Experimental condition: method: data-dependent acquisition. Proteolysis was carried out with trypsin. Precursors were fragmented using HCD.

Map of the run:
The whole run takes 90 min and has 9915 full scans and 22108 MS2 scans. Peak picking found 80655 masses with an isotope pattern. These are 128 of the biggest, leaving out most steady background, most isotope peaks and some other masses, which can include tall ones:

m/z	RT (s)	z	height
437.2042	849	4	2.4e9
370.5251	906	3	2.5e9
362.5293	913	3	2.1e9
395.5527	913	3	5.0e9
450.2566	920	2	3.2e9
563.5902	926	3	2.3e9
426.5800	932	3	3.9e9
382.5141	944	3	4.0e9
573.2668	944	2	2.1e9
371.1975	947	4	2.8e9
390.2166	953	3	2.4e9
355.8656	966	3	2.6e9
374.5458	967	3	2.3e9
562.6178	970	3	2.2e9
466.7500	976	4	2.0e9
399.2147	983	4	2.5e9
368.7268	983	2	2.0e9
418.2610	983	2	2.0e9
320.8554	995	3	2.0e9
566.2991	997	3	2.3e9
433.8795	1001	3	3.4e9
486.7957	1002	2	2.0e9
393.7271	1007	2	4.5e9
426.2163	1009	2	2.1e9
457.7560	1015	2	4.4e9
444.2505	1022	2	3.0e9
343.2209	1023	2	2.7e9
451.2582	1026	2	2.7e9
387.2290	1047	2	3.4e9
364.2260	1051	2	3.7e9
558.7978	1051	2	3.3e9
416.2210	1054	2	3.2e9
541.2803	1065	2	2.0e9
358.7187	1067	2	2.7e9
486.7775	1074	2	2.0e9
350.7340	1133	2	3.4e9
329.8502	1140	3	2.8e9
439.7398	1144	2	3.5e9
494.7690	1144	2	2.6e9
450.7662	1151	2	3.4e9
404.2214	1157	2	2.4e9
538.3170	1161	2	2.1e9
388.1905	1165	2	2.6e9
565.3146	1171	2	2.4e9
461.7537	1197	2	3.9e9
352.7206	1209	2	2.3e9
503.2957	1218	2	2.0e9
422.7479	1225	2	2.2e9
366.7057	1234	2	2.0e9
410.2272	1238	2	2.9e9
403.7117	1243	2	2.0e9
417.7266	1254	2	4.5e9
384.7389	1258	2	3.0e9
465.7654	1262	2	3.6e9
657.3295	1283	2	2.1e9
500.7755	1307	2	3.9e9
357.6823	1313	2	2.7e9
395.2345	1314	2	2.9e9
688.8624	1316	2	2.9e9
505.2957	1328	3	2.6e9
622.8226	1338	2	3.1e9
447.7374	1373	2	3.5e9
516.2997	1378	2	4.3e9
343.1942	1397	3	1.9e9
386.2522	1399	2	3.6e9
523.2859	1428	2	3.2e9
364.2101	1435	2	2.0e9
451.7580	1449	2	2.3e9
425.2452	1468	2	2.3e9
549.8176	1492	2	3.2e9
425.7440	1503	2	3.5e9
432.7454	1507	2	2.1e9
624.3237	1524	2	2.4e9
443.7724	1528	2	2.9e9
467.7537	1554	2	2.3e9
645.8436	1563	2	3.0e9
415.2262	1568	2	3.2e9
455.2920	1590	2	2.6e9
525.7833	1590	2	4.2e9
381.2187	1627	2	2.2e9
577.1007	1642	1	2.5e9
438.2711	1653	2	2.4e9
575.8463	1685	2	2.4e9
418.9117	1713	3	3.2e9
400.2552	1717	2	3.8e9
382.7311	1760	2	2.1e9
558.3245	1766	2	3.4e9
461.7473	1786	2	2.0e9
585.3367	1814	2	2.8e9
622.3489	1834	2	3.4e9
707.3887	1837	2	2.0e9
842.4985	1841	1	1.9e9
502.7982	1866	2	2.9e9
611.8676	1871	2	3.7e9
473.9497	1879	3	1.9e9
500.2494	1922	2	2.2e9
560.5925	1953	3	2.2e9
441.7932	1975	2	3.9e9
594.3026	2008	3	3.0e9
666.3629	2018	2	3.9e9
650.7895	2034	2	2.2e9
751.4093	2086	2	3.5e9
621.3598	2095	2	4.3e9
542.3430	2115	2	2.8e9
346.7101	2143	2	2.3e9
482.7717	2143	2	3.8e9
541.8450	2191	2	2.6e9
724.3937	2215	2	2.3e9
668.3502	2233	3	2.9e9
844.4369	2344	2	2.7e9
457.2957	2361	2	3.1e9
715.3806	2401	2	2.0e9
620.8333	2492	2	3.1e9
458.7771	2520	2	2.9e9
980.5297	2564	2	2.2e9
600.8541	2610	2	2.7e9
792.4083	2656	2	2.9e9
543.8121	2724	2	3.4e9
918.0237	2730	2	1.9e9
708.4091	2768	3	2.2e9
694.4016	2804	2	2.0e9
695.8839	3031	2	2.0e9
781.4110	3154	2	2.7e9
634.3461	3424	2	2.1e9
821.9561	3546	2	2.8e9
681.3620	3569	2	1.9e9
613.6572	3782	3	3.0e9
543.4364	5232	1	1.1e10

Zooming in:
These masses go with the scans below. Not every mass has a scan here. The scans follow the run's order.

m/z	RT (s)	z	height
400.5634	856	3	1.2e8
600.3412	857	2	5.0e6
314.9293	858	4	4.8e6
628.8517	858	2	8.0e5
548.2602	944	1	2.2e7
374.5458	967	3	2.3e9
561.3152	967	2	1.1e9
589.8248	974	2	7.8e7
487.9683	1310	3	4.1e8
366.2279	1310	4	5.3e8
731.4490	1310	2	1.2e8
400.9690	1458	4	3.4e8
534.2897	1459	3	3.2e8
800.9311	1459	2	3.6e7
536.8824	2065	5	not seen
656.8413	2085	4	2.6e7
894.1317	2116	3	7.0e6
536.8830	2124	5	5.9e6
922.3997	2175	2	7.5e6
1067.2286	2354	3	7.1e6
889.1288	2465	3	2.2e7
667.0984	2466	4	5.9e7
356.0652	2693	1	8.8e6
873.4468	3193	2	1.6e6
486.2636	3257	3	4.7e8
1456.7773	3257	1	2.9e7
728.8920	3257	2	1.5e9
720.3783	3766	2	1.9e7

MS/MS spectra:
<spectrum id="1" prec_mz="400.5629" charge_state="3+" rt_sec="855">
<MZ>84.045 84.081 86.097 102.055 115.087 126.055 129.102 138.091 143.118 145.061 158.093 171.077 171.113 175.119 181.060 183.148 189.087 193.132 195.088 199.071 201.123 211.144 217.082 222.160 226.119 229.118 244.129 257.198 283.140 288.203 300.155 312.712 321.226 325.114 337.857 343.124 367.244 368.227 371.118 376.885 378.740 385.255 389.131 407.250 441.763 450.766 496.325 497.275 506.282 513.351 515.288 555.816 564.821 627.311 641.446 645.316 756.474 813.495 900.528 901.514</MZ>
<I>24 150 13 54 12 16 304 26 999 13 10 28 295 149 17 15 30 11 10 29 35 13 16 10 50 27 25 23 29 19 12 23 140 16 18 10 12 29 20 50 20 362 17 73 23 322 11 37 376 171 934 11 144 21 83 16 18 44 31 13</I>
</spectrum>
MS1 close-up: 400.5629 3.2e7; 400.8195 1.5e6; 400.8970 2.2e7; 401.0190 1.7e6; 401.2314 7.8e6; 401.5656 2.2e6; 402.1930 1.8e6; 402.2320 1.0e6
Ranking: {"AVESGDKKPLR": "very strong"}
Interpreted peaks:
  175.119 y1 +R
  288.203 y2 +L
  385.255 y3 +P
  193.132 y3++
  513.351 y4 +K
  641.446 y5 +K
  321.226 y5++
  756.474 y6 +D
  378.740 y6++
  813.495 y7 +G
  407.250 y7++
  900.528 y8 +S
  450.766 y8++
  515.288 y9++ +E
  564.821 y10++ +V
  376.885 y10+++
  171.113 b2 +AV
  300.155 b3 +E
  158.093 y1-NH3
  367.244 y3-H2O
  368.227 y3-NH3
  496.325 y4-NH3
  312.712 y5-NH3++
  441.763 y8-H2O++
  506.282 y9-H2O++
  555.816 y10-H2O++
  143.118 a2
  145.061 SG internal
  183.148 PL-CO internal
  189.087 ES-CO internal
  199.071 ES-H2O internal
  201.123 VE-CO internal
  211.144 PL internal
  217.082 ES internal
  229.118 VE internal
  244.129 DK internal
  257.198 KK internal
  389.131 ESGD internal
  84.045 immonium E-H2O
  84.081 immonium K-NH3
  86.097 immonium L/I
  102.055 immonium E

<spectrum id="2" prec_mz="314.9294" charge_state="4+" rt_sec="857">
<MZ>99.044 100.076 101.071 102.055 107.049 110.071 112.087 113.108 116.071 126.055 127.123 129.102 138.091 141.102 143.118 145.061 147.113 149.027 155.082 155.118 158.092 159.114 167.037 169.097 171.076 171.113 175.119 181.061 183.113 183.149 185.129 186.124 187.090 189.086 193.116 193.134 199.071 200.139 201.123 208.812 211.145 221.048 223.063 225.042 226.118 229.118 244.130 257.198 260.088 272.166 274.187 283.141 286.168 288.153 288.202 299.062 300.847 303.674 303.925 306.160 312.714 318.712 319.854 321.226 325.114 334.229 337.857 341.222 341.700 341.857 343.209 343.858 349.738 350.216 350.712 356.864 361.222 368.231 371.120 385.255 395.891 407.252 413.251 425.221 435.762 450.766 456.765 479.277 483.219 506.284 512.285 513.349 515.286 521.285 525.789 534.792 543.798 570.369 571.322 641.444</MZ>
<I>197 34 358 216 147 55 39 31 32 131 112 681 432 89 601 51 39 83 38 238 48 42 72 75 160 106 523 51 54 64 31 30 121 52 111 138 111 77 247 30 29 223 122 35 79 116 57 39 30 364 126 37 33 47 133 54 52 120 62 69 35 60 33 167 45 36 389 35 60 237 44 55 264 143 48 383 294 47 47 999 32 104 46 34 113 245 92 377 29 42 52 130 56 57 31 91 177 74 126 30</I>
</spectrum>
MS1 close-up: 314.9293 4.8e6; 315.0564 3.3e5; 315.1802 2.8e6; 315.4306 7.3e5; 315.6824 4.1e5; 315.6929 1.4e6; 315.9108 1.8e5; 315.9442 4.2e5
Ranking: {"AVESGD[Carbamidomethyl]KKPLR": "very weak", "AVESGDK[Carbamidomethyl]KPLR": "very weak", "AVESGDKK[Carbamidomethyl]PLR": "very weak", "AVE[Carbamidomethyl]SGDKKPLR": "very weak"}
Interpreted peaks (best match):
  175.119 y1 +R
  288.202 y2 +L
  385.255 y3 +P
  193.134 y3++
  513.349 y4 +K
  641.444 y5 +K
  321.226 y5++
  407.252 y6++ +D[Carbamidomethyl]
  435.762 y7++ +G
  479.277 y8++ +S
  319.854 y8+++
  543.798 y9++ +E
  395.891 y10+++ +V
  171.113 b2 +AV
  158.092 y1-NH3
  368.231 y3-NH3
  312.714 y5-NH3++
  534.792 y9-H2O++
  143.118 a2
  102.055 immonium E
  112.087 immonium R-NH3

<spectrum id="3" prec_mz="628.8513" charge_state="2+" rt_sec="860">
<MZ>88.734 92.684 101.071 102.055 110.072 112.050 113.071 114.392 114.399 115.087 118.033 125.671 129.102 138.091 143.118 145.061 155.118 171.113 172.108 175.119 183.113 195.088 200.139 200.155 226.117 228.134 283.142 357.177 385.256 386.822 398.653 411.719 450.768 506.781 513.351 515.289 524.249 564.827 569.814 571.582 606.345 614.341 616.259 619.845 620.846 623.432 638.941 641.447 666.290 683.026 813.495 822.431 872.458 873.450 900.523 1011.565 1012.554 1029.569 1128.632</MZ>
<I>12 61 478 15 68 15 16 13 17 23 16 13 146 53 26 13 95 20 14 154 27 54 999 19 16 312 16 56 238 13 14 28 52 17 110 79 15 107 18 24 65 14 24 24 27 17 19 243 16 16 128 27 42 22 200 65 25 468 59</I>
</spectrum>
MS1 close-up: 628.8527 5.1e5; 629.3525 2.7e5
Relative to scan 1, this peptide measures about 57.02 Da heavier. Recurring here: scan 1's y3, y4, y5, y7, y8, y8++, y9++ and y10++. Moved by the same mass: scan 1's b2 to 228.134, b3 to 357.177.
Ranking: {"[Carbamidomethyl]-AVESGDKKPLR": "moderate"}
Interpreted peaks:
  175.119 y1 +R
  385.256 y3 +PL
  513.351 y4 +K
  641.447 y5 +K
  813.495 y7 +GD
  900.523 y8 +S
  450.768 y8++
  1029.569 y9 +E
  515.289 y9++
  1128.632 y10 +V
  564.827 y10++
  228.134 b2 +[Carbamidomethyl]-AV
  357.177 b3 +E
  616.259 b6 +SGD
  1011.565 y9-H2O
  101.071 a1
  200.139 a2
  619.845 parent-H2O++
  145.061 SG internal
  102.055 immonium E

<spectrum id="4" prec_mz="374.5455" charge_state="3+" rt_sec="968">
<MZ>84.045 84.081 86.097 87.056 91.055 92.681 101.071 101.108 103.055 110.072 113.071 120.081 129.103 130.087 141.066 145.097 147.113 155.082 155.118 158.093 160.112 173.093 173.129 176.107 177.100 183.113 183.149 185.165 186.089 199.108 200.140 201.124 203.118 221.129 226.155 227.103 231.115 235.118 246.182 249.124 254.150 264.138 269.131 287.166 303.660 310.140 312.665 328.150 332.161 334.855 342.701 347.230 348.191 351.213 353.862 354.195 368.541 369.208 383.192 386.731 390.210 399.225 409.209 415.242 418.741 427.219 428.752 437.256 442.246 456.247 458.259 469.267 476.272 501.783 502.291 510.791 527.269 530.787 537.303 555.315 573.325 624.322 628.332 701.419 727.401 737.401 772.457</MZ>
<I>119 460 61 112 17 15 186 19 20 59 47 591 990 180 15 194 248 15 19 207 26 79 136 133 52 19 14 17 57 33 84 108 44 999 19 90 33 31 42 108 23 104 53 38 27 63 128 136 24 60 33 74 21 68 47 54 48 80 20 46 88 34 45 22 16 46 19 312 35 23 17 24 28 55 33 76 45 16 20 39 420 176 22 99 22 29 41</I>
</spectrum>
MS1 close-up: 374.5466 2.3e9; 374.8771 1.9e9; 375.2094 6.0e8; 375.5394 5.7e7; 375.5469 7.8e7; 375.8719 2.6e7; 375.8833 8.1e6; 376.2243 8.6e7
Ranking: {"TFTAKPETVK": "very strong"}
Interpreted peaks:
  147.113 y1 +K
  246.182 y2 +V
  347.230 y3 +T
  476.272 y4 +E
  573.325 y5 +P
  287.166 y5++
  701.419 y6 +K
  351.213 y6++
  772.457 y7 +A
  386.731 y7++
  437.256 y8++ +T
  510.791 y9++ +F
  249.124 b2 +TF
  129.103 y1-H2O
  130.087 y1-NH3
  458.259 y4-H2O
  555.315 y5-H2O
  342.701 y6-NH3++
  501.783 y9-H2O++
  231.115 b2-H2O
  332.161 b3-H2O
  221.129 a2
  368.541 parent-H2O+++
  145.097 TA-CO internal
  155.082 TA-H2O internal
  173.093 TA internal
  173.129 TV-CO internal
  183.113 TV-H2O internal
  199.108 PE-CO internal
  200.140 AK internal
  201.124 TV internal
  226.155 KP internal
  227.103 PE internal
  310.140 PET-H2O internal
  328.150 PET internal
  427.219 PETV internal
  456.247 KPET internal
  84.045 immonium E-H2O
  84.081 immonium K-NH3
  101.108 immonium K
  120.081 immonium F

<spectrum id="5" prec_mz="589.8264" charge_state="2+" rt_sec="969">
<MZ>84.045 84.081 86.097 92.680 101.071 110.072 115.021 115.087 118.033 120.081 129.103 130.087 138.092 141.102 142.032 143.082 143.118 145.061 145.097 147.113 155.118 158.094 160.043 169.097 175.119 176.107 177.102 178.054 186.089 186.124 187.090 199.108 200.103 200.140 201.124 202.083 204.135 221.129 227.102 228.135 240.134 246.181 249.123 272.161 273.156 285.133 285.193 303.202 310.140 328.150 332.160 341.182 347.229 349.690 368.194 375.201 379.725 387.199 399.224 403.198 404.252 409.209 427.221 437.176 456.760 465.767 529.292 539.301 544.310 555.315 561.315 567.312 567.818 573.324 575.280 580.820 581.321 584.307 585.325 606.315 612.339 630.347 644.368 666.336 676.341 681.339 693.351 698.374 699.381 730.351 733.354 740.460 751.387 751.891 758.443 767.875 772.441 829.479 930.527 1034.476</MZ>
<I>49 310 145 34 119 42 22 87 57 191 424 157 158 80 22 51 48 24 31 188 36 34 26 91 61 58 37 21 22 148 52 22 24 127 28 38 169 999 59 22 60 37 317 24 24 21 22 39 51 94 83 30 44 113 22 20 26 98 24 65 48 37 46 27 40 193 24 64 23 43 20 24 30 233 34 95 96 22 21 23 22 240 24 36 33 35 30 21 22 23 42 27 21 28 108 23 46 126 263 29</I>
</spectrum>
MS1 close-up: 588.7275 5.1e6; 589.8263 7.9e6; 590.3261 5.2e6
Relative to scan 4, this peptide measures about 57.02 Da heavier. Recurring here: scan 4's b2, y1, y2, y3 and y5. Shifted by that mass, divided by the ion's charge: that scan's y6 to 758.443, y6++ to 379.725, y7 to 829.479, y8++ to 465.767, y9++ to 539.301.
Ranking: {"TFTAK[Carbamidomethyl]PETVK": "moderate", "TFTAKPE[Carbamidomethyl]TVK": "very weak"}
Interpreted peaks (best match):
  147.113 y1 +K
  246.181 y2 +V
  347.229 y3 +T
  573.324 y5 +PE
  758.443 y6 +K[Carbamidomethyl]
  379.725 y6++
  829.479 y7 +A
  930.527 y8 +T
  465.767 y8++
  539.301 y9++ +F
  249.123 b2 +TF
  129.103 y1-H2O
  130.087 y1-NH3
  555.315 y5-H2O
  456.760 y8-H2O++
  332.160 b3-H2O
  403.198 b4-H2O
  221.129 a2
  580.820 parent-H2O++
  199.108 PE-CO internal
  201.124 TV internal
  227.102 PE internal
  310.140 PET-H2O internal
  328.150 PET internal
  427.221 PETV internal
  84.045 immonium E-H2O
  84.081 immonium K-NH3
  120.081 immonium F
  581.321 parent-H2O++ isotope

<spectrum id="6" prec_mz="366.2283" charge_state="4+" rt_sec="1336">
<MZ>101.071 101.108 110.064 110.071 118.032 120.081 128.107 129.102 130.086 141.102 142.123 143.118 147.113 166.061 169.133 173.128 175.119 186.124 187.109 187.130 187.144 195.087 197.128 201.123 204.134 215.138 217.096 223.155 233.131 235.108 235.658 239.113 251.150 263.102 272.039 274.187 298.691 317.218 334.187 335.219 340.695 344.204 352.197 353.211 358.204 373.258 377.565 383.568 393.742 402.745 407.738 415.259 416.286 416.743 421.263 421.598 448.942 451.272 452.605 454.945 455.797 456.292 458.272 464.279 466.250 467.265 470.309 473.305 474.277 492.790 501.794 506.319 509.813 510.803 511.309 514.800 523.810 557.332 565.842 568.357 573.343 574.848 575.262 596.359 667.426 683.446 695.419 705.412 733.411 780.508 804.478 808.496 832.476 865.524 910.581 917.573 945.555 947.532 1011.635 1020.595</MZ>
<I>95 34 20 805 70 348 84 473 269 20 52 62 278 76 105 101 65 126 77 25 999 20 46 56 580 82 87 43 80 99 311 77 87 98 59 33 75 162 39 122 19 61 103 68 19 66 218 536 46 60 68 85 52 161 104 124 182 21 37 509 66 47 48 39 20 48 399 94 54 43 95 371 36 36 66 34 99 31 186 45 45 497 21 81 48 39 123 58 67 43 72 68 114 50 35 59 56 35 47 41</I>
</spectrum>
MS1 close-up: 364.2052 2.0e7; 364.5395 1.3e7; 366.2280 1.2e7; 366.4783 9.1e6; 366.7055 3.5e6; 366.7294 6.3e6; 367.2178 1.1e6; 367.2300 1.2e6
Ranking: {"VTIHTARPGIVIGK": "very strong"}
Interpreted peaks:
  147.113 y1 +K
  204.134 y2 +G
  317.218 y3 +I
  416.286 y4 +V
  683.446 y7 +PGI
  910.581 y9 +AR
  455.797 y9++
  1011.635 y10 +T
  506.319 y10++
  574.848 y11++ +H
  383.568 y11+++
  421.263 y12+++ +I
  454.945 y13+++ +T
  201.123 b2 +VT
  467.265 b9++
  523.810 b10++ +I
  573.343 b11++ +V
  129.102 y1-H2O
  130.086 y1-NH3
  186.124 y2-H2O
  187.109 y2-NH3
  565.842 y11-H2O++
  514.800 b10-H2O++
  173.128 a2
  187.144 TI-CO internal
  197.128 TI-H2O internal
  215.138 TI internal
  223.155 IH-CO internal
  239.113 HT internal
  251.150 IH internal
  334.187 TIH-H2O internal
  352.197 TIH internal
  466.250 HTAR internal
  101.108 immonium K
  110.071 immonium H
  421.598 y12+++ isotope

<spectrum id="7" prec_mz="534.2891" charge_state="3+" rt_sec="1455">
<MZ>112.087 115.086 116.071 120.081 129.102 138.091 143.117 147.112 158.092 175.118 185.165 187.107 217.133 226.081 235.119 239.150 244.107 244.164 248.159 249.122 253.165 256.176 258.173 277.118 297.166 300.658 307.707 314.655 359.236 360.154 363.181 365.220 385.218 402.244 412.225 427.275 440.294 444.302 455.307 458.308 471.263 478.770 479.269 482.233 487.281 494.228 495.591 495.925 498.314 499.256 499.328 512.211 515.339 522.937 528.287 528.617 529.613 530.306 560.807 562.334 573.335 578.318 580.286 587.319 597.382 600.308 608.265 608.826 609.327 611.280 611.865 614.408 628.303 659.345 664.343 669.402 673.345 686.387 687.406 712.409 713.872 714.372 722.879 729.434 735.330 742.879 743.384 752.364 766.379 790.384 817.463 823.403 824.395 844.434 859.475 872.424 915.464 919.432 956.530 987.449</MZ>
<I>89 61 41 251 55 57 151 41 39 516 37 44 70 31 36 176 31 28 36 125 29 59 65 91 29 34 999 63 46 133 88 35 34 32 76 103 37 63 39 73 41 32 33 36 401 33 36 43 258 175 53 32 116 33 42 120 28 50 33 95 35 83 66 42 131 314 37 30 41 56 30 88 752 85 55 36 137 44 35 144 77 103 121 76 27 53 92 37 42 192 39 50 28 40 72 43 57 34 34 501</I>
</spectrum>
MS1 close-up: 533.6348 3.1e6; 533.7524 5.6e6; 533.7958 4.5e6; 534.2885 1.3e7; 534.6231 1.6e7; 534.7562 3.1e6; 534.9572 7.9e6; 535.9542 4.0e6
Ranking: {"VRENEPFDVALRR": "very strong"}
Interpreted peaks:
  175.118 y1 +R
  444.302 y3 +LR
  515.339 y4 +A
  258.173 y4++
  614.408 y5 +V
  307.707 y5++
  729.434 y6 +D
  365.220 y6++
  487.281 y8++ +PF
  608.826 y10++ +NE
  673.345 y11++ +E
  256.176 b2 +VR
  385.218 b3 +E
  499.256 b4 +N
  628.303 b5 +E
  314.655 b5++
  363.181 b6++ +P
  872.424 b7 +F
  987.449 b8 +D
  494.228 b8++
  713.872 b12++
  158.092 y1-NH3
  427.275 y3-NH3
  498.314 y4-NH3
  597.382 y5-NH3
  712.409 y6-NH3
  859.475 y7-NH3
  956.530 y8-NH3
  478.770 y8-NH3++
  600.308 y10-NH3++
  664.343 y11-H2O++
  742.879 y12-NH3++
  239.150 b2-NH3
  120.081 b2-NH3++
  482.233 b4-NH3
  611.280 b5-NH3
  471.263 a4
  528.287 parent-H2O+++
  528.617 parent-NH3+++
  360.154 PFD internal
  440.294 VALR internal
  112.087 immonium R-NH3
  479.269 y8-NH3++ isotope
  609.327 y10++ isotope
  714.372 b12++ isotope
  743.384 y12-NH3++ isotope

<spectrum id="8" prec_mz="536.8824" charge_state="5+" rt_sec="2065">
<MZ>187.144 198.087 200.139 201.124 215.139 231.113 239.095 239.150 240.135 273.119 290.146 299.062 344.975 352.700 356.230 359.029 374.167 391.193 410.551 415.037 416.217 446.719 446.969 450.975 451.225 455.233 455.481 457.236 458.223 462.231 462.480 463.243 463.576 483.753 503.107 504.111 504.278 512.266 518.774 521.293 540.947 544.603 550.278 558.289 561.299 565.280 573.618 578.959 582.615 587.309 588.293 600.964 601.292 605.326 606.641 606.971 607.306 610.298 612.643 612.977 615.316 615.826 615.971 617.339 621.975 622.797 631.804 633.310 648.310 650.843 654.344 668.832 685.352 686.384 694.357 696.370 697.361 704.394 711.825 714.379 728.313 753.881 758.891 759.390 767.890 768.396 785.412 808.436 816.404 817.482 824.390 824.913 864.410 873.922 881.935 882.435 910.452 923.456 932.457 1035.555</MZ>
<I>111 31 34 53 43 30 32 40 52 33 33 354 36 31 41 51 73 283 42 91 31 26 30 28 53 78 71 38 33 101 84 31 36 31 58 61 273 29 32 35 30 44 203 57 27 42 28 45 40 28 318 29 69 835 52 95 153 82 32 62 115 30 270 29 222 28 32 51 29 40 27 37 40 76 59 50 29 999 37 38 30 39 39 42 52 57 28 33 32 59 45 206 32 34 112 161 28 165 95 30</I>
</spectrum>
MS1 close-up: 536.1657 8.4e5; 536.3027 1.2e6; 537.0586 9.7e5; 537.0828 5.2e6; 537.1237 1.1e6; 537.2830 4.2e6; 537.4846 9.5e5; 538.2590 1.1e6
Ranking: {"KQVSDGVAHIH[Carbamidomethyl]ASFNNTIVTITDR": "moderate", "KQVSDGVAH[Carbamidomethyl]IHASFNNTIVTITDR": "very weak"}
Interpreted peaks (best match):
  290.146 y2 +DR
  391.193 y3 +T
  504.278 y4 +I
  605.326 y5 +T
  704.394 y6 +V
  352.700 y6++
  817.482 y7 +I
  356.230 b3 +KQV
  558.289 b5 +SD
  615.316 b6 +G
  714.379 b7 +V
  785.412 b8 +A
  1035.555 b10 +HI
  410.551 b11+++ +H[Carbamidomethyl]
  650.843 b12++ +A
  694.357 b13++ +S
  463.243 b13+++
  767.890 b14++ +F
  512.266 b14+++
  824.913 b15++ +N
  550.278 b15+++
  881.935 b16++ +N
  588.293 b16+++
  932.457 b17++ +T
  621.975 b17+++
  273.119 y2-NH3
  374.167 y3-NH3
  587.309 y5-H2O
  686.384 y6-H2O
  239.150 b2-H2O
  240.135 b2-NH3
  696.370 b7-H2O
  768.396 b8-NH3
  685.352 b13-H2O++
  758.891 b14-H2O++
  816.404 b15-NH3++
  923.456 b17-H2O++
  187.144 TI-CO internal
  201.124 VT internal
  215.139 TI internal
  463.576 b13+++ isotope
  759.390 b14-H2O++ isotope
  882.435 b16++ isotope

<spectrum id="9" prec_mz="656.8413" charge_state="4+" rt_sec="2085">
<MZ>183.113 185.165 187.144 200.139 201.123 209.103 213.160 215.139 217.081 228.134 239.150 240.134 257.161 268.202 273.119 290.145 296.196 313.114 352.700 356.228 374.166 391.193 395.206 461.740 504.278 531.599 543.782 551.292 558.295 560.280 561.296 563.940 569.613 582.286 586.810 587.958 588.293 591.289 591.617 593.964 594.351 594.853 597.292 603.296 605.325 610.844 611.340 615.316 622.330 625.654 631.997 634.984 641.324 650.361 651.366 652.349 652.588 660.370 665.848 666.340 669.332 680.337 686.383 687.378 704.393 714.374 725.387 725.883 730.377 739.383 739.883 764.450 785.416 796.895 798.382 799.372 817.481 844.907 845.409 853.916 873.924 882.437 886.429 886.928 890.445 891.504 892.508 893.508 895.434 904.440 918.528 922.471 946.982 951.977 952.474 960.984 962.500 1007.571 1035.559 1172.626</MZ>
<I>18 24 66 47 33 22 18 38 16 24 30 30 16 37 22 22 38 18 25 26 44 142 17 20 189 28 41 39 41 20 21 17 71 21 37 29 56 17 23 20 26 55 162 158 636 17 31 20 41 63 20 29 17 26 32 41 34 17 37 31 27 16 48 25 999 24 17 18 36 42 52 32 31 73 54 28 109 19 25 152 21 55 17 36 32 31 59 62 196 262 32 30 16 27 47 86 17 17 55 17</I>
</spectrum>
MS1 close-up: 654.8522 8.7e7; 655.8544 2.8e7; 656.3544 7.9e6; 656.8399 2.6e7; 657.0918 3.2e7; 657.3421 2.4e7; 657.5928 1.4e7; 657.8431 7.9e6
Ranking: {"KQVSDGVAHIHASFN[Deamidated]NTIVTITDR": "strong", "KQVSDGVAHIHASFNN[Deamidated]TIVTITDR": "very weak"}
Interpreted peaks (best match):
  290.145 y2 +DR
  391.193 y3 +T
  504.278 y4 +I
  605.325 y5 +T
  704.393 y6 +V
  352.700 y6++
  817.481 y7 +I
  918.528 y8 +T
  257.161 b2 +KQ
  356.228 b3 +V
  615.316 b6 +SDG
  714.374 b7 +V
  785.416 b8 +A
  922.471 b9 +H
  461.740 b9++
  1035.559 b10 +I
  1172.626 b11 +H
  586.810 b11++
  622.330 b12++ +A
  665.848 b13++ +S
  739.383 b14++ +F
  796.895 b15++ +N[Deamidated]
  531.599 b15+++
  853.916 b16++ +N
  569.613 b16+++
  904.440 b17++ +T
  603.296 b17+++
  960.984 b18++ +I
  273.119 y2-NH3
  374.166 y3-NH3
  588.293 y5-NH3
  686.383 y6-H2O
  946.982 y17-H2O++
  239.150 b2-H2O
  240.134 b2-NH3
  597.292 b6-H2O
  730.377 b14-H2O++
  844.907 b16-H2O++
  845.409 b16-NH3++
  895.434 b17-H2O++
  951.977 b18-H2O++
  952.474 b18-NH3++
  652.588 parent-NH3++++
  183.113 VT-H2O internal
  185.165 IV-CO internal
  187.144 TI-CO internal
  200.139 QV-CO internal
  201.123 VT internal
  209.103 AH internal
  213.160 IV internal
  215.139 TI internal
  217.081 TD internal
  228.134 QV internal
  739.883 b14++ isotope

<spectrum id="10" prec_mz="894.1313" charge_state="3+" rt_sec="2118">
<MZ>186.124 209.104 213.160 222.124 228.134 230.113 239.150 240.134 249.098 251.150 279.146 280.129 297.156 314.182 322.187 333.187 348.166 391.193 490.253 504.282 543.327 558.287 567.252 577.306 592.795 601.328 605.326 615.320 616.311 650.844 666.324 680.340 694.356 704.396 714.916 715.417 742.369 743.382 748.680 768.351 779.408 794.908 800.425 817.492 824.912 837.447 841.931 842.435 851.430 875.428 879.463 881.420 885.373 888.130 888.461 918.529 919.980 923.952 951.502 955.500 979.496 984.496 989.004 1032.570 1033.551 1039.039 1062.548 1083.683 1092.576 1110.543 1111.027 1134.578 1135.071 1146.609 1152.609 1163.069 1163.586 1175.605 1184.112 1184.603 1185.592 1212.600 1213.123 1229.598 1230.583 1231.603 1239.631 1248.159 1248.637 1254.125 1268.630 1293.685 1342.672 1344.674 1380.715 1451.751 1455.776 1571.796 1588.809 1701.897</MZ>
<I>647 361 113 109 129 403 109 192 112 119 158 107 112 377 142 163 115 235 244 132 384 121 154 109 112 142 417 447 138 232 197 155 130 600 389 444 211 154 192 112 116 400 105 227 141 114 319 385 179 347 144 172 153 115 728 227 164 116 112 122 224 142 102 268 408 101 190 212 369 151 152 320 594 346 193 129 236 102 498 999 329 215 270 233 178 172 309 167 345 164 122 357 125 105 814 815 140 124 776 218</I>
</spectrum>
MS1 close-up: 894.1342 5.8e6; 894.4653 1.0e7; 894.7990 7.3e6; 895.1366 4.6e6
Against scan 9, the neutral mass is about 56.04 Da heavier. The peaks in common include scan 9's y3, y4, y5, y6 and y8. Moved by the same mass, divided by the ion's charge: that scan's b15++ to 824.912, b18++ to 989.004.
Ranking: {"K[Carbamidomethyl]QVSDGVAHIHASFNNTIVTITDR": "moderate", "[Carbamidomethyl]-KQVSDGVAHIHASFNNTIVTITDR": "very weak"}
Interpreted peaks (best match):
  391.193 y3 +TDR
  504.282 y4 +I
  605.326 y5 +T
  704.396 y6 +V
  918.529 y8 +TI
  1032.570 y9 +N
  1146.609 y10 +N
  1293.685 y11 +F
  1380.715 y12 +S
  1451.751 y13 +A
  1588.809 y14 +H
  794.908 y14++
  1701.897 y15 +I
  919.980 y16++ +H
  955.500 y17++ +A
  1033.551 y19++ +GV
  1134.578 y21++ +SD
  1184.112 y22++ +V
  314.182 b2 +K[Carbamidomethyl]Q
  842.435 b8
  979.496 b9 +H
  490.253 b9++
  1092.576 b10 +I
  650.844 b12++ +HA
  694.356 b13++ +S
  824.912 b15++ +FN
  989.004 b18++ +NTI
  1571.796 y14-NH3
  1175.605 y22-NH3++
  1239.631 y23-NH3++
  297.156 b2-NH3
  1212.600 b11-NH3
  923.952 b17-NH3++
  951.502 a9
  888.130 parent-H2O+++
  888.461 parent-NH3+++
  209.104 AH internal
  213.160 IV internal
  228.134 QV internal
  251.150 HI internal
  322.187 AHI internal
  1135.071 y21++ isotope
  1184.603 y22++ isotope

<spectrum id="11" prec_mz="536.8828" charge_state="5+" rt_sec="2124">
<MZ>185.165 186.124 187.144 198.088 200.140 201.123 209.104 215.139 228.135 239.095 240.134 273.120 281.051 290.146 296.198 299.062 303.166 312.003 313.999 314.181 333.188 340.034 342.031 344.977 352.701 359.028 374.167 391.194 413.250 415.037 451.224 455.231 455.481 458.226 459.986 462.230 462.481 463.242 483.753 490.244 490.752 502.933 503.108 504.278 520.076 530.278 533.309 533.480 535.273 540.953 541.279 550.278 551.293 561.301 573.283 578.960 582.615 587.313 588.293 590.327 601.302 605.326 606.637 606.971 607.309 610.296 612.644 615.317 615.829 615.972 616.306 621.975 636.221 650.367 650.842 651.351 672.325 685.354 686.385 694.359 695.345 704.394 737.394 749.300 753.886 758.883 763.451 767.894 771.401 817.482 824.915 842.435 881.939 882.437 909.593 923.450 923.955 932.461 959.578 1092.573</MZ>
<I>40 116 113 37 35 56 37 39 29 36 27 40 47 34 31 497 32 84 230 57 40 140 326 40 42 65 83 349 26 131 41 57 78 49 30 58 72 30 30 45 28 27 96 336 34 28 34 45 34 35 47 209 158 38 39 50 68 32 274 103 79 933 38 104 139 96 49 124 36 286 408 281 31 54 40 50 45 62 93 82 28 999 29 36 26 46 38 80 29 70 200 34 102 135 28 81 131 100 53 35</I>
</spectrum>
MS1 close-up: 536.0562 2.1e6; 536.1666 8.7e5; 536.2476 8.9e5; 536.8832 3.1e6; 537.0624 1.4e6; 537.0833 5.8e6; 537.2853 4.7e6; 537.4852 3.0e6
Ranking: {"K[Carbamidomethyl]QVSDGVAHIHASFNNTIVTITDR": "weak", "[Carbamidomethyl]-KQVSDGVAHIHASFNNTIVTITDR": "weak"}
Interpreted peaks (best match):
  290.146 y2 +DR
  391.194 y3 +T
  504.278 y4 +I
  605.326 y5 +T
  303.166 y5++
  704.394 y6 +V
  352.701 y6++
  817.482 y7 +I
  530.278 y14+++
  314.181 b2 +K[Carbamidomethyl]Q
  413.250 b3 +V
  615.317 b5 +SD
  672.325 b6 +G
  771.401 b7 +V
  842.435 b8 +A
  1092.573 b10 +HI
  650.842 b12++ +HA
  694.359 b13++ +S
  463.242 b13+++
  767.894 b14++ +F
  824.915 b15++ +N
  550.278 b15+++
  881.939 b16++ +N
  588.293 b16+++
  932.461 b17++ +T
  621.975 b17+++
  273.120 y2-NH3
  374.167 y3-NH3
  587.313 y5-H2O
  686.385 y6-H2O
  685.354 b13-H2O++
  758.883 b14-H2O++
  923.450 b17-H2O++
  923.955 b17-NH3++
  533.480 parent-NH3^5
  187.144 TI-CO internal
  200.140 QV-CO internal
  201.123 VT internal
  209.104 AH internal
  215.139 TI internal
  228.135 QV internal
  882.437 b16++ isotope

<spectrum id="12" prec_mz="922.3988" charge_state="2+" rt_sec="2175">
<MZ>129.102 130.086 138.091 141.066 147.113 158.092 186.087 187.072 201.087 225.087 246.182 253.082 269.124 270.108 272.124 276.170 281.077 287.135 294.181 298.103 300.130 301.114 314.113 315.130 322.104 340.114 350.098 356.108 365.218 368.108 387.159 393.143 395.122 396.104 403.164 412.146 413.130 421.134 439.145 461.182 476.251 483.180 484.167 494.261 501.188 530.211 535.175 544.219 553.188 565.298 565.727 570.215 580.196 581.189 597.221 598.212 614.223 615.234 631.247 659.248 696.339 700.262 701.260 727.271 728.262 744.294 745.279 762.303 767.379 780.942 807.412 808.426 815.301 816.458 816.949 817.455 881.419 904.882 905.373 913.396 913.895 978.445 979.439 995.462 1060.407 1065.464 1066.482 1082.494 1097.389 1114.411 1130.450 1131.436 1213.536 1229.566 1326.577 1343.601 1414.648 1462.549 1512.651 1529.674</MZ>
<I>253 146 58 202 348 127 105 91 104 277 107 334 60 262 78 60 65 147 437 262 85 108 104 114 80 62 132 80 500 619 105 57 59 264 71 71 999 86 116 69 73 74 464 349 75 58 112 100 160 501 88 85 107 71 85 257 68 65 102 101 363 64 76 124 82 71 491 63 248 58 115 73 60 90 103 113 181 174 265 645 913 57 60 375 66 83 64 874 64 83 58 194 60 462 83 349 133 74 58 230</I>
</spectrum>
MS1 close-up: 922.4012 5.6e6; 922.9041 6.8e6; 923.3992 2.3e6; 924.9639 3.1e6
Ranking: {"QE[Carbamidomethyl]DANFSNNAMAEAFK": "moderate"}
Interpreted peaks:
  147.113 y1 +K
  294.181 y2 +F
  365.218 y3 +A
  494.261 y4 +E
  565.298 y5 +A
  696.339 y6 +M
  767.379 y7 +A
  881.419 y8 +N
  995.462 y9 +N
  1082.494 y10 +S
  1229.566 y11 +F
  1343.601 y12 +N
  1414.648 y13 +A
  1529.674 y14 +D
  315.130 b2 +QE[Carbamidomethyl]
  615.234 b5 +DAN
  762.303 b6 +F
  129.102 y1-H2O
  130.086 y1-NH3
  276.170 y2-H2O
  476.251 y4-H2O
  1065.464 y10-NH3
  1326.577 y12-NH3
  1512.651 y14-NH3
  298.103 b2-NH3
  412.146 b3-H2O
  413.130 b3-NH3
  483.180 b4-H2O
  484.167 b4-NH3
  597.221 b5-H2O
  598.212 b5-NH3
  744.294 b6-H2O
  745.279 b6-NH3
  1060.407 b9-NH3
  1130.450 b10-H2O
  1131.436 b10-NH3
  1462.549 b13-NH3
  287.135 a2
  913.396 parent-H2O++
  158.092 AN-CO internal
  186.087 AN internal
  187.072 DA internal
  201.087 AE internal
  272.124 AEA internal
  300.130 NNA internal
  301.114 DAN internal
  387.159 SNNA internal
  403.164 AMAE internal
  913.895 parent-H2O++ isotope

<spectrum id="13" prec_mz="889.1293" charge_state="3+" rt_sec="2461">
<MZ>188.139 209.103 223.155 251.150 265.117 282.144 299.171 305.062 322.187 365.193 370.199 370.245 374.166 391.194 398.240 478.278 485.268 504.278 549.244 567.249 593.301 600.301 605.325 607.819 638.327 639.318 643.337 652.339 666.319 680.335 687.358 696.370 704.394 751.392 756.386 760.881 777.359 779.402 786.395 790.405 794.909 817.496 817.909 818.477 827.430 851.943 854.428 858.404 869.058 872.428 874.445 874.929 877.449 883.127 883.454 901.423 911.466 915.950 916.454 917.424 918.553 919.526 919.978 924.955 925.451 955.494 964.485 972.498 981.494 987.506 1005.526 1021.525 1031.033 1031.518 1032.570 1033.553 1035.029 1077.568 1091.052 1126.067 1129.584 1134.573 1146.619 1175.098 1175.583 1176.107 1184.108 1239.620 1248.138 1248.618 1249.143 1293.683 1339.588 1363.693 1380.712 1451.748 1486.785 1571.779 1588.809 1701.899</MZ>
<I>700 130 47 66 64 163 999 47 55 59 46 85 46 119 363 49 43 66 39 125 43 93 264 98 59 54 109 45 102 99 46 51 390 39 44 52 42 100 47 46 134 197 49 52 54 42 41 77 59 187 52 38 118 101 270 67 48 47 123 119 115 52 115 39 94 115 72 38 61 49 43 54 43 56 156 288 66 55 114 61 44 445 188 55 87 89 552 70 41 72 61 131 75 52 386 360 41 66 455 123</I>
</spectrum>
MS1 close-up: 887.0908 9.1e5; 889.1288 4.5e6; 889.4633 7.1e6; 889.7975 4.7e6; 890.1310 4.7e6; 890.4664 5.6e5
Relative to scan 9, the neutral mass is about 41.03 Da heavier. The peaks in common include that scan's y3, y4, y5 and y6. Shifted by that mass, divided by the ion's charge: scan 9's b17++ to 924.955, b18++ to 981.494.
Ranking: {"K[Acetyl]QVSDGVAHIHASFNNTIVTITDR": "strong"}
Interpreted peaks:
  391.194 y3 +TDR
  504.278 y4 +I
  605.325 y5 +T
  704.394 y6 +V
  1032.570 y9 +NTI
  1146.619 y10 +N
  1293.683 y11 +F
  1380.712 y12 +S
  1451.748 y13 +A
  1588.809 y14 +H
  794.909 y14++
  1701.899 y15 +I
  919.978 y16++ +H
  955.494 y17++ +A
  1033.553 y19++ +GV
  1091.052 y20++ +D
  1134.573 y21++ +S
  1184.108 y22++ +V
  1248.138 y23++ +Q
  299.171 b2 +K[Acetyl]Q
  398.240 b3 +V
  485.268 b4 +S
  600.301 b5 +D
  756.386 b7 +GV
  827.430 b8 +A
  964.485 b9 +H
  1077.568 b10 +I
  607.819 b11++ +H
  643.337 b12++ +A
  924.955 b17++
  981.494 b18++ +I
  1031.033 b19++ +V
  374.166 y3-NH3
  1129.584 y10-NH3
  1363.693 y12-NH3
  1571.779 y14-NH3
  786.395 y14-NH3++
  911.466 y16-NH3++
  1126.067 y21-NH3++
  1175.098 y22-H2O++
  1175.583 y22-NH3++
  1239.620 y23-NH3++
  282.144 b2-NH3
  915.950 b17-H2O++
  972.498 b18-H2O++
  370.245 a3
  883.127 parent-H2O+++
  883.454 parent-NH3+++
  209.103 AH internal
  223.155 HI-CO internal
  251.150 HI internal
  322.187 AHI internal
  365.193 GVAH internal

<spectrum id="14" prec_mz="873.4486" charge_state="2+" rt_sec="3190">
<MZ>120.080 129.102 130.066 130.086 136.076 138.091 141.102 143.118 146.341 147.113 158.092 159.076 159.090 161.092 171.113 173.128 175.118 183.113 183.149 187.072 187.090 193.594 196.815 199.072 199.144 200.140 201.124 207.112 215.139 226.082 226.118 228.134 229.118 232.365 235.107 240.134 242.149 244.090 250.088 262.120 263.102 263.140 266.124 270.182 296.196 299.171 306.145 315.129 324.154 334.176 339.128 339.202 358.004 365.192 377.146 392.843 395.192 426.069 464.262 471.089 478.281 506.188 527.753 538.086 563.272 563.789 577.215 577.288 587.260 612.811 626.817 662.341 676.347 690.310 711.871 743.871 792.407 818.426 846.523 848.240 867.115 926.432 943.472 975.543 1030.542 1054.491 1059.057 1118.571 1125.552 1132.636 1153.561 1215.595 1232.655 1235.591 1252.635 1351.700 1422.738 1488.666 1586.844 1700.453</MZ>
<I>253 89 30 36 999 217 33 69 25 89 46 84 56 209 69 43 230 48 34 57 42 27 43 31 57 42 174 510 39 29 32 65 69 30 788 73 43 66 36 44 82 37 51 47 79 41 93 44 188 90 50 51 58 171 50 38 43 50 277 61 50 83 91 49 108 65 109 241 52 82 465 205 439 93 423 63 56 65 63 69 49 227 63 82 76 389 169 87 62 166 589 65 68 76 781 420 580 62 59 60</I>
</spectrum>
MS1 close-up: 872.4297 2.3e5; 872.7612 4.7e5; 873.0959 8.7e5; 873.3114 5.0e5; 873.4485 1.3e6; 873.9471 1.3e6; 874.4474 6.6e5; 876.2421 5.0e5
Ranking: {"DFNEALVHQVVVAYAA": "very strong"}
Interpreted peaks:
  161.092 y2 +AA
  324.154 y3 +Y
  395.192 y4 +A
  263.102 b2 +DF
  377.146 b3 +N
  506.188 b4 +E
  690.310 b6 +AL
  926.432 b8 +VH
  1054.491 b9 +Q
  527.753 b9++
  1153.561 b10 +V
  577.288 b10++
  1252.635 b11 +V
  626.817 b11++
  1351.700 b12 +V
  676.347 b12++
  1422.738 b13 +A
  711.871 b13++
  306.145 y3-H2O
  1235.591 b11-NH3
  235.107 a2
  143.118 VA-CO internal
  171.113 VA internal
  199.144 VV internal
  200.140 QV-CO internal
  226.082 NE-H2O internal
  228.134 QV internal
  244.090 NE internal
  262.120 FN internal
  266.124 HQ internal
  270.182 VVA internal
  315.129 NEA internal
  334.176 VAY internal
  365.192 VHQ internal
  464.262 VHQV internal
  120.080 immonium F
  136.076 immonium Y

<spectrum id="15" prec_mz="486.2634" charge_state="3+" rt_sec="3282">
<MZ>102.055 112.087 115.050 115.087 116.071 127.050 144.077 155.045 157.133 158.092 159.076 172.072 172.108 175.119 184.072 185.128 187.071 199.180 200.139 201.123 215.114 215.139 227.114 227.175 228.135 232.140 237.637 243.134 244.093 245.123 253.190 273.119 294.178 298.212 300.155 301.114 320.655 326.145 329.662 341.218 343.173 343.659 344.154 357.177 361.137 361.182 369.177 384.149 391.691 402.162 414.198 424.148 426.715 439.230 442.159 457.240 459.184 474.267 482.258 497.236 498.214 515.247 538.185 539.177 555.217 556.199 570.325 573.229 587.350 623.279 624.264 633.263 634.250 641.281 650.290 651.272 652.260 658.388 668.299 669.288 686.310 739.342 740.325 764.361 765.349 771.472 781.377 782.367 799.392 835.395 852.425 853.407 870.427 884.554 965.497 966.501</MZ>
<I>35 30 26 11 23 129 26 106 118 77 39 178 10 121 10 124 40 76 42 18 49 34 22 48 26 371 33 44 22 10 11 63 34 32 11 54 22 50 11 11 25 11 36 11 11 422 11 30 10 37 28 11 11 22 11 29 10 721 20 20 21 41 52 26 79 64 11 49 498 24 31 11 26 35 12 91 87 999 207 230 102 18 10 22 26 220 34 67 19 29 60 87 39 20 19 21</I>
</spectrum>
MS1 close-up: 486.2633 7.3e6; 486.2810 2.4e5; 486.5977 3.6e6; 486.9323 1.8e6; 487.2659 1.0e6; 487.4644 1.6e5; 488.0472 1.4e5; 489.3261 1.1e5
Ranking: {"GNTGENLLALLEGR": "very strong"}
Interpreted peaks:
  175.119 y1 +R
  232.140 y2 +G
  361.182 y3 +E
  474.267 y4 +L
  237.637 y4++
  587.350 y5 +L
  294.178 y5++
  658.388 y6 +A
  771.472 y7 +L
  884.554 y8 +L
  172.072 b2 +GN
  273.119 b3 +T
  459.184 b5 +GE
  573.229 b6 +N
  686.310 b7 +L
  799.392 b8 +L
  870.427 b9 +A
  158.092 y1-NH3
  215.114 y2-NH3
  343.173 y3-H2O
  344.154 y3-NH3
  457.240 y4-NH3
  570.325 y5-NH3
  155.045 b2-NH3
  442.159 b5-NH3
  555.217 b6-H2O
  556.199 b6-NH3
  668.299 b7-H2O
  669.288 b7-NH3
  781.377 b8-H2O
  782.367 b8-NH3
  852.425 b9-H2O
  853.407 b9-NH3
  965.497 b10-H2O
  144.077 a2
  245.123 a3
  157.133 LA-CO internal
  159.076 TG internal
  185.128 LA internal
  187.071 GE internal
  199.180 LL-CO internal
  200.139 NL-CO internal
  215.139 LE-CO internal
  227.175 LL internal
  228.135 NL internal
  243.134 LE internal
  244.093 EN internal
  298.212 LLA internal
  300.155 LEG internal
  301.114 GEN internal
  341.218 NLL internal
  357.177 ENL internal
  402.162 NTGE internal
  414.198 GENL internal
  102.055 immonium E
  112.087 immonium R-NH3
  966.501 b10-H2O isotope

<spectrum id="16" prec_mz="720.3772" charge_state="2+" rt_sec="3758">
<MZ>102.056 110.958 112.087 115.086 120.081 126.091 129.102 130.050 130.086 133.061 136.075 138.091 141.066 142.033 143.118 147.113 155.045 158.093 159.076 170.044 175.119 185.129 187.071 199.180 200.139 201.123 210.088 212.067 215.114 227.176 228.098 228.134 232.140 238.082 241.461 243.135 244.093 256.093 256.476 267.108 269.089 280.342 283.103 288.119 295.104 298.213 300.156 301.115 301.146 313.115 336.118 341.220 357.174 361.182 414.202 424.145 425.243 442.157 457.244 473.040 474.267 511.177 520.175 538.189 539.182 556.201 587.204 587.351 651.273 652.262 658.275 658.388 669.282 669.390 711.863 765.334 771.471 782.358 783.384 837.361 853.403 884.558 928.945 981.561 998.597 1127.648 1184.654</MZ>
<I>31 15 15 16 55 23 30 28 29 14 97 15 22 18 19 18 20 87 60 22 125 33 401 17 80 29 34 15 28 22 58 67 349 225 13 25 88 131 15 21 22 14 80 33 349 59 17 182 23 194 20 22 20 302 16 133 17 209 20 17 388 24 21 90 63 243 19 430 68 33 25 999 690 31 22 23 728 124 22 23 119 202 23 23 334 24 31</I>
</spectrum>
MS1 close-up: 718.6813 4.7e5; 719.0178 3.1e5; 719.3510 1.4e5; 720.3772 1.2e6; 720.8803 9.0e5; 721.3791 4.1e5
Relative to scan 15, this peptide measures about 17.03 Da lighter. The peaks in common include that scan's y1, y2, y3, y4, y5, y6, y7 and y8. Shifted by that mass: scan 15's b2 to 155.045, b3 to 256.093, b5 to 442.157, b6 to 556.201, b7 to 669.282.
Ranking: {"GN[Ammonia-loss]TGENLLALLEGR": "moderate"}
Interpreted peaks:
  175.119 y1 +R
  232.140 y2 +G
  361.182 y3 +E
  474.267 y4 +L
  587.351 y5 +L
  658.388 y6 +A
  771.471 y7 +L
  884.558 y8 +L
  998.597 y9 +N
  1127.648 y10 +E
  1184.654 y11 +G
  155.045 b2 +GN[Ammonia-loss]
  256.093 b3 +T
  313.115 b4 +G
  442.157 b5 +E
  556.201 b6 +N
  669.282 b7 +L
  853.403 b9 +LA
  158.093 y1-NH3
  215.114 y2-NH3
  457.244 y4-NH3
  238.082 b3-H2O
  295.104 b4-H2O
  424.145 b5-H2O
  538.189 b6-H2O
  651.273 b7-H2O
  652.262 b7-NH3
  765.334 b8-NH3
  228.098 a3
  711.863 parent-NH3++
  141.066 TG-H2O internal
  159.076 TG internal
  185.129 LA internal
  187.071 GE internal
  199.180 LL-CO internal
  200.139 NL-CO internal
  227.176 LL internal
  228.134 NL internal
  243.135 LE internal
  244.093 EN internal
  283.103 GEN-H2O internal
  288.119 TGE internal
  298.213 LLA internal
  300.156 LEG internal
  301.115 GEN internal
  341.220 NLL internal
  357.174 ENL internal
  414.202 GENL internal
  102.056 immonium E
  112.087 immonium R-NH3

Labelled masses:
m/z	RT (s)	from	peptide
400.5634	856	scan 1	AVESGDKKPLR
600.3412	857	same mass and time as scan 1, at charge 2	AVESGDKKPLR
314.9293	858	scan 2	AVESGD[Carbamidomethyl]KKPLR (only a guess)
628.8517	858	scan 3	[Carbamidomethyl]-AVESGDKKPLR (uncertain)
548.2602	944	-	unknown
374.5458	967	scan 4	TFTAKPETVK
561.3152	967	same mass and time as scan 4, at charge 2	TFTAKPETVK
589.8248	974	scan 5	TFTAK[Carbamidomethyl]PETVK (uncertain)
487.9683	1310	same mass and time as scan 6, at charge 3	VTIHTARPGIVIGK
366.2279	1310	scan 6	VTIHTARPGIVIGK
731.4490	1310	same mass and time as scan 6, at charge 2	VTIHTARPGIVIGK
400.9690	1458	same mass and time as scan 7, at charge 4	VRENEPFDVALRR
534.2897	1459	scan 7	VRENEPFDVALRR
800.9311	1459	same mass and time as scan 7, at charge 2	VRENEPFDVALRR
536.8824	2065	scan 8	KQVSDGVAHIH[Carbamidomethyl]ASFNNTIVTITDR (site uncertain)
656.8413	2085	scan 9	KQVSDGVAHIHASFN[Deamidated]NTIVTITDR (site uncertain)
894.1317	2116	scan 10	K[Carbamidomethyl]QVSDGVAHIHASFNNTIVTITDR (site uncertain)
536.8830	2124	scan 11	K[Carbamidomethyl]QVSDGVAHIHASFNNTIVTITDR (site uncertain)
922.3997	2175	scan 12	QE[Carbamidomethyl]DANFSNNAMAEAFK (uncertain)
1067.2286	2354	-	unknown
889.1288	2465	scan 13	K[Acetyl]QVSDGVAHIHASFNNTIVTITDR
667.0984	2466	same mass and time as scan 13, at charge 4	K[Acetyl]QVSDGVAHIHASFNNTIVTITDR
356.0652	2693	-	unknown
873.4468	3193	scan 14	DFNEALVHQVVVAYAA
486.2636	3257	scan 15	GNTGENLLALLEGR
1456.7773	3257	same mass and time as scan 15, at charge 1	GNTGENLLALLEGR
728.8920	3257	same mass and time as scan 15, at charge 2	GNTGENLLALLEGR
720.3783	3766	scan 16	GN[Ammonia-loss]TGENLLALLEGR (uncertain)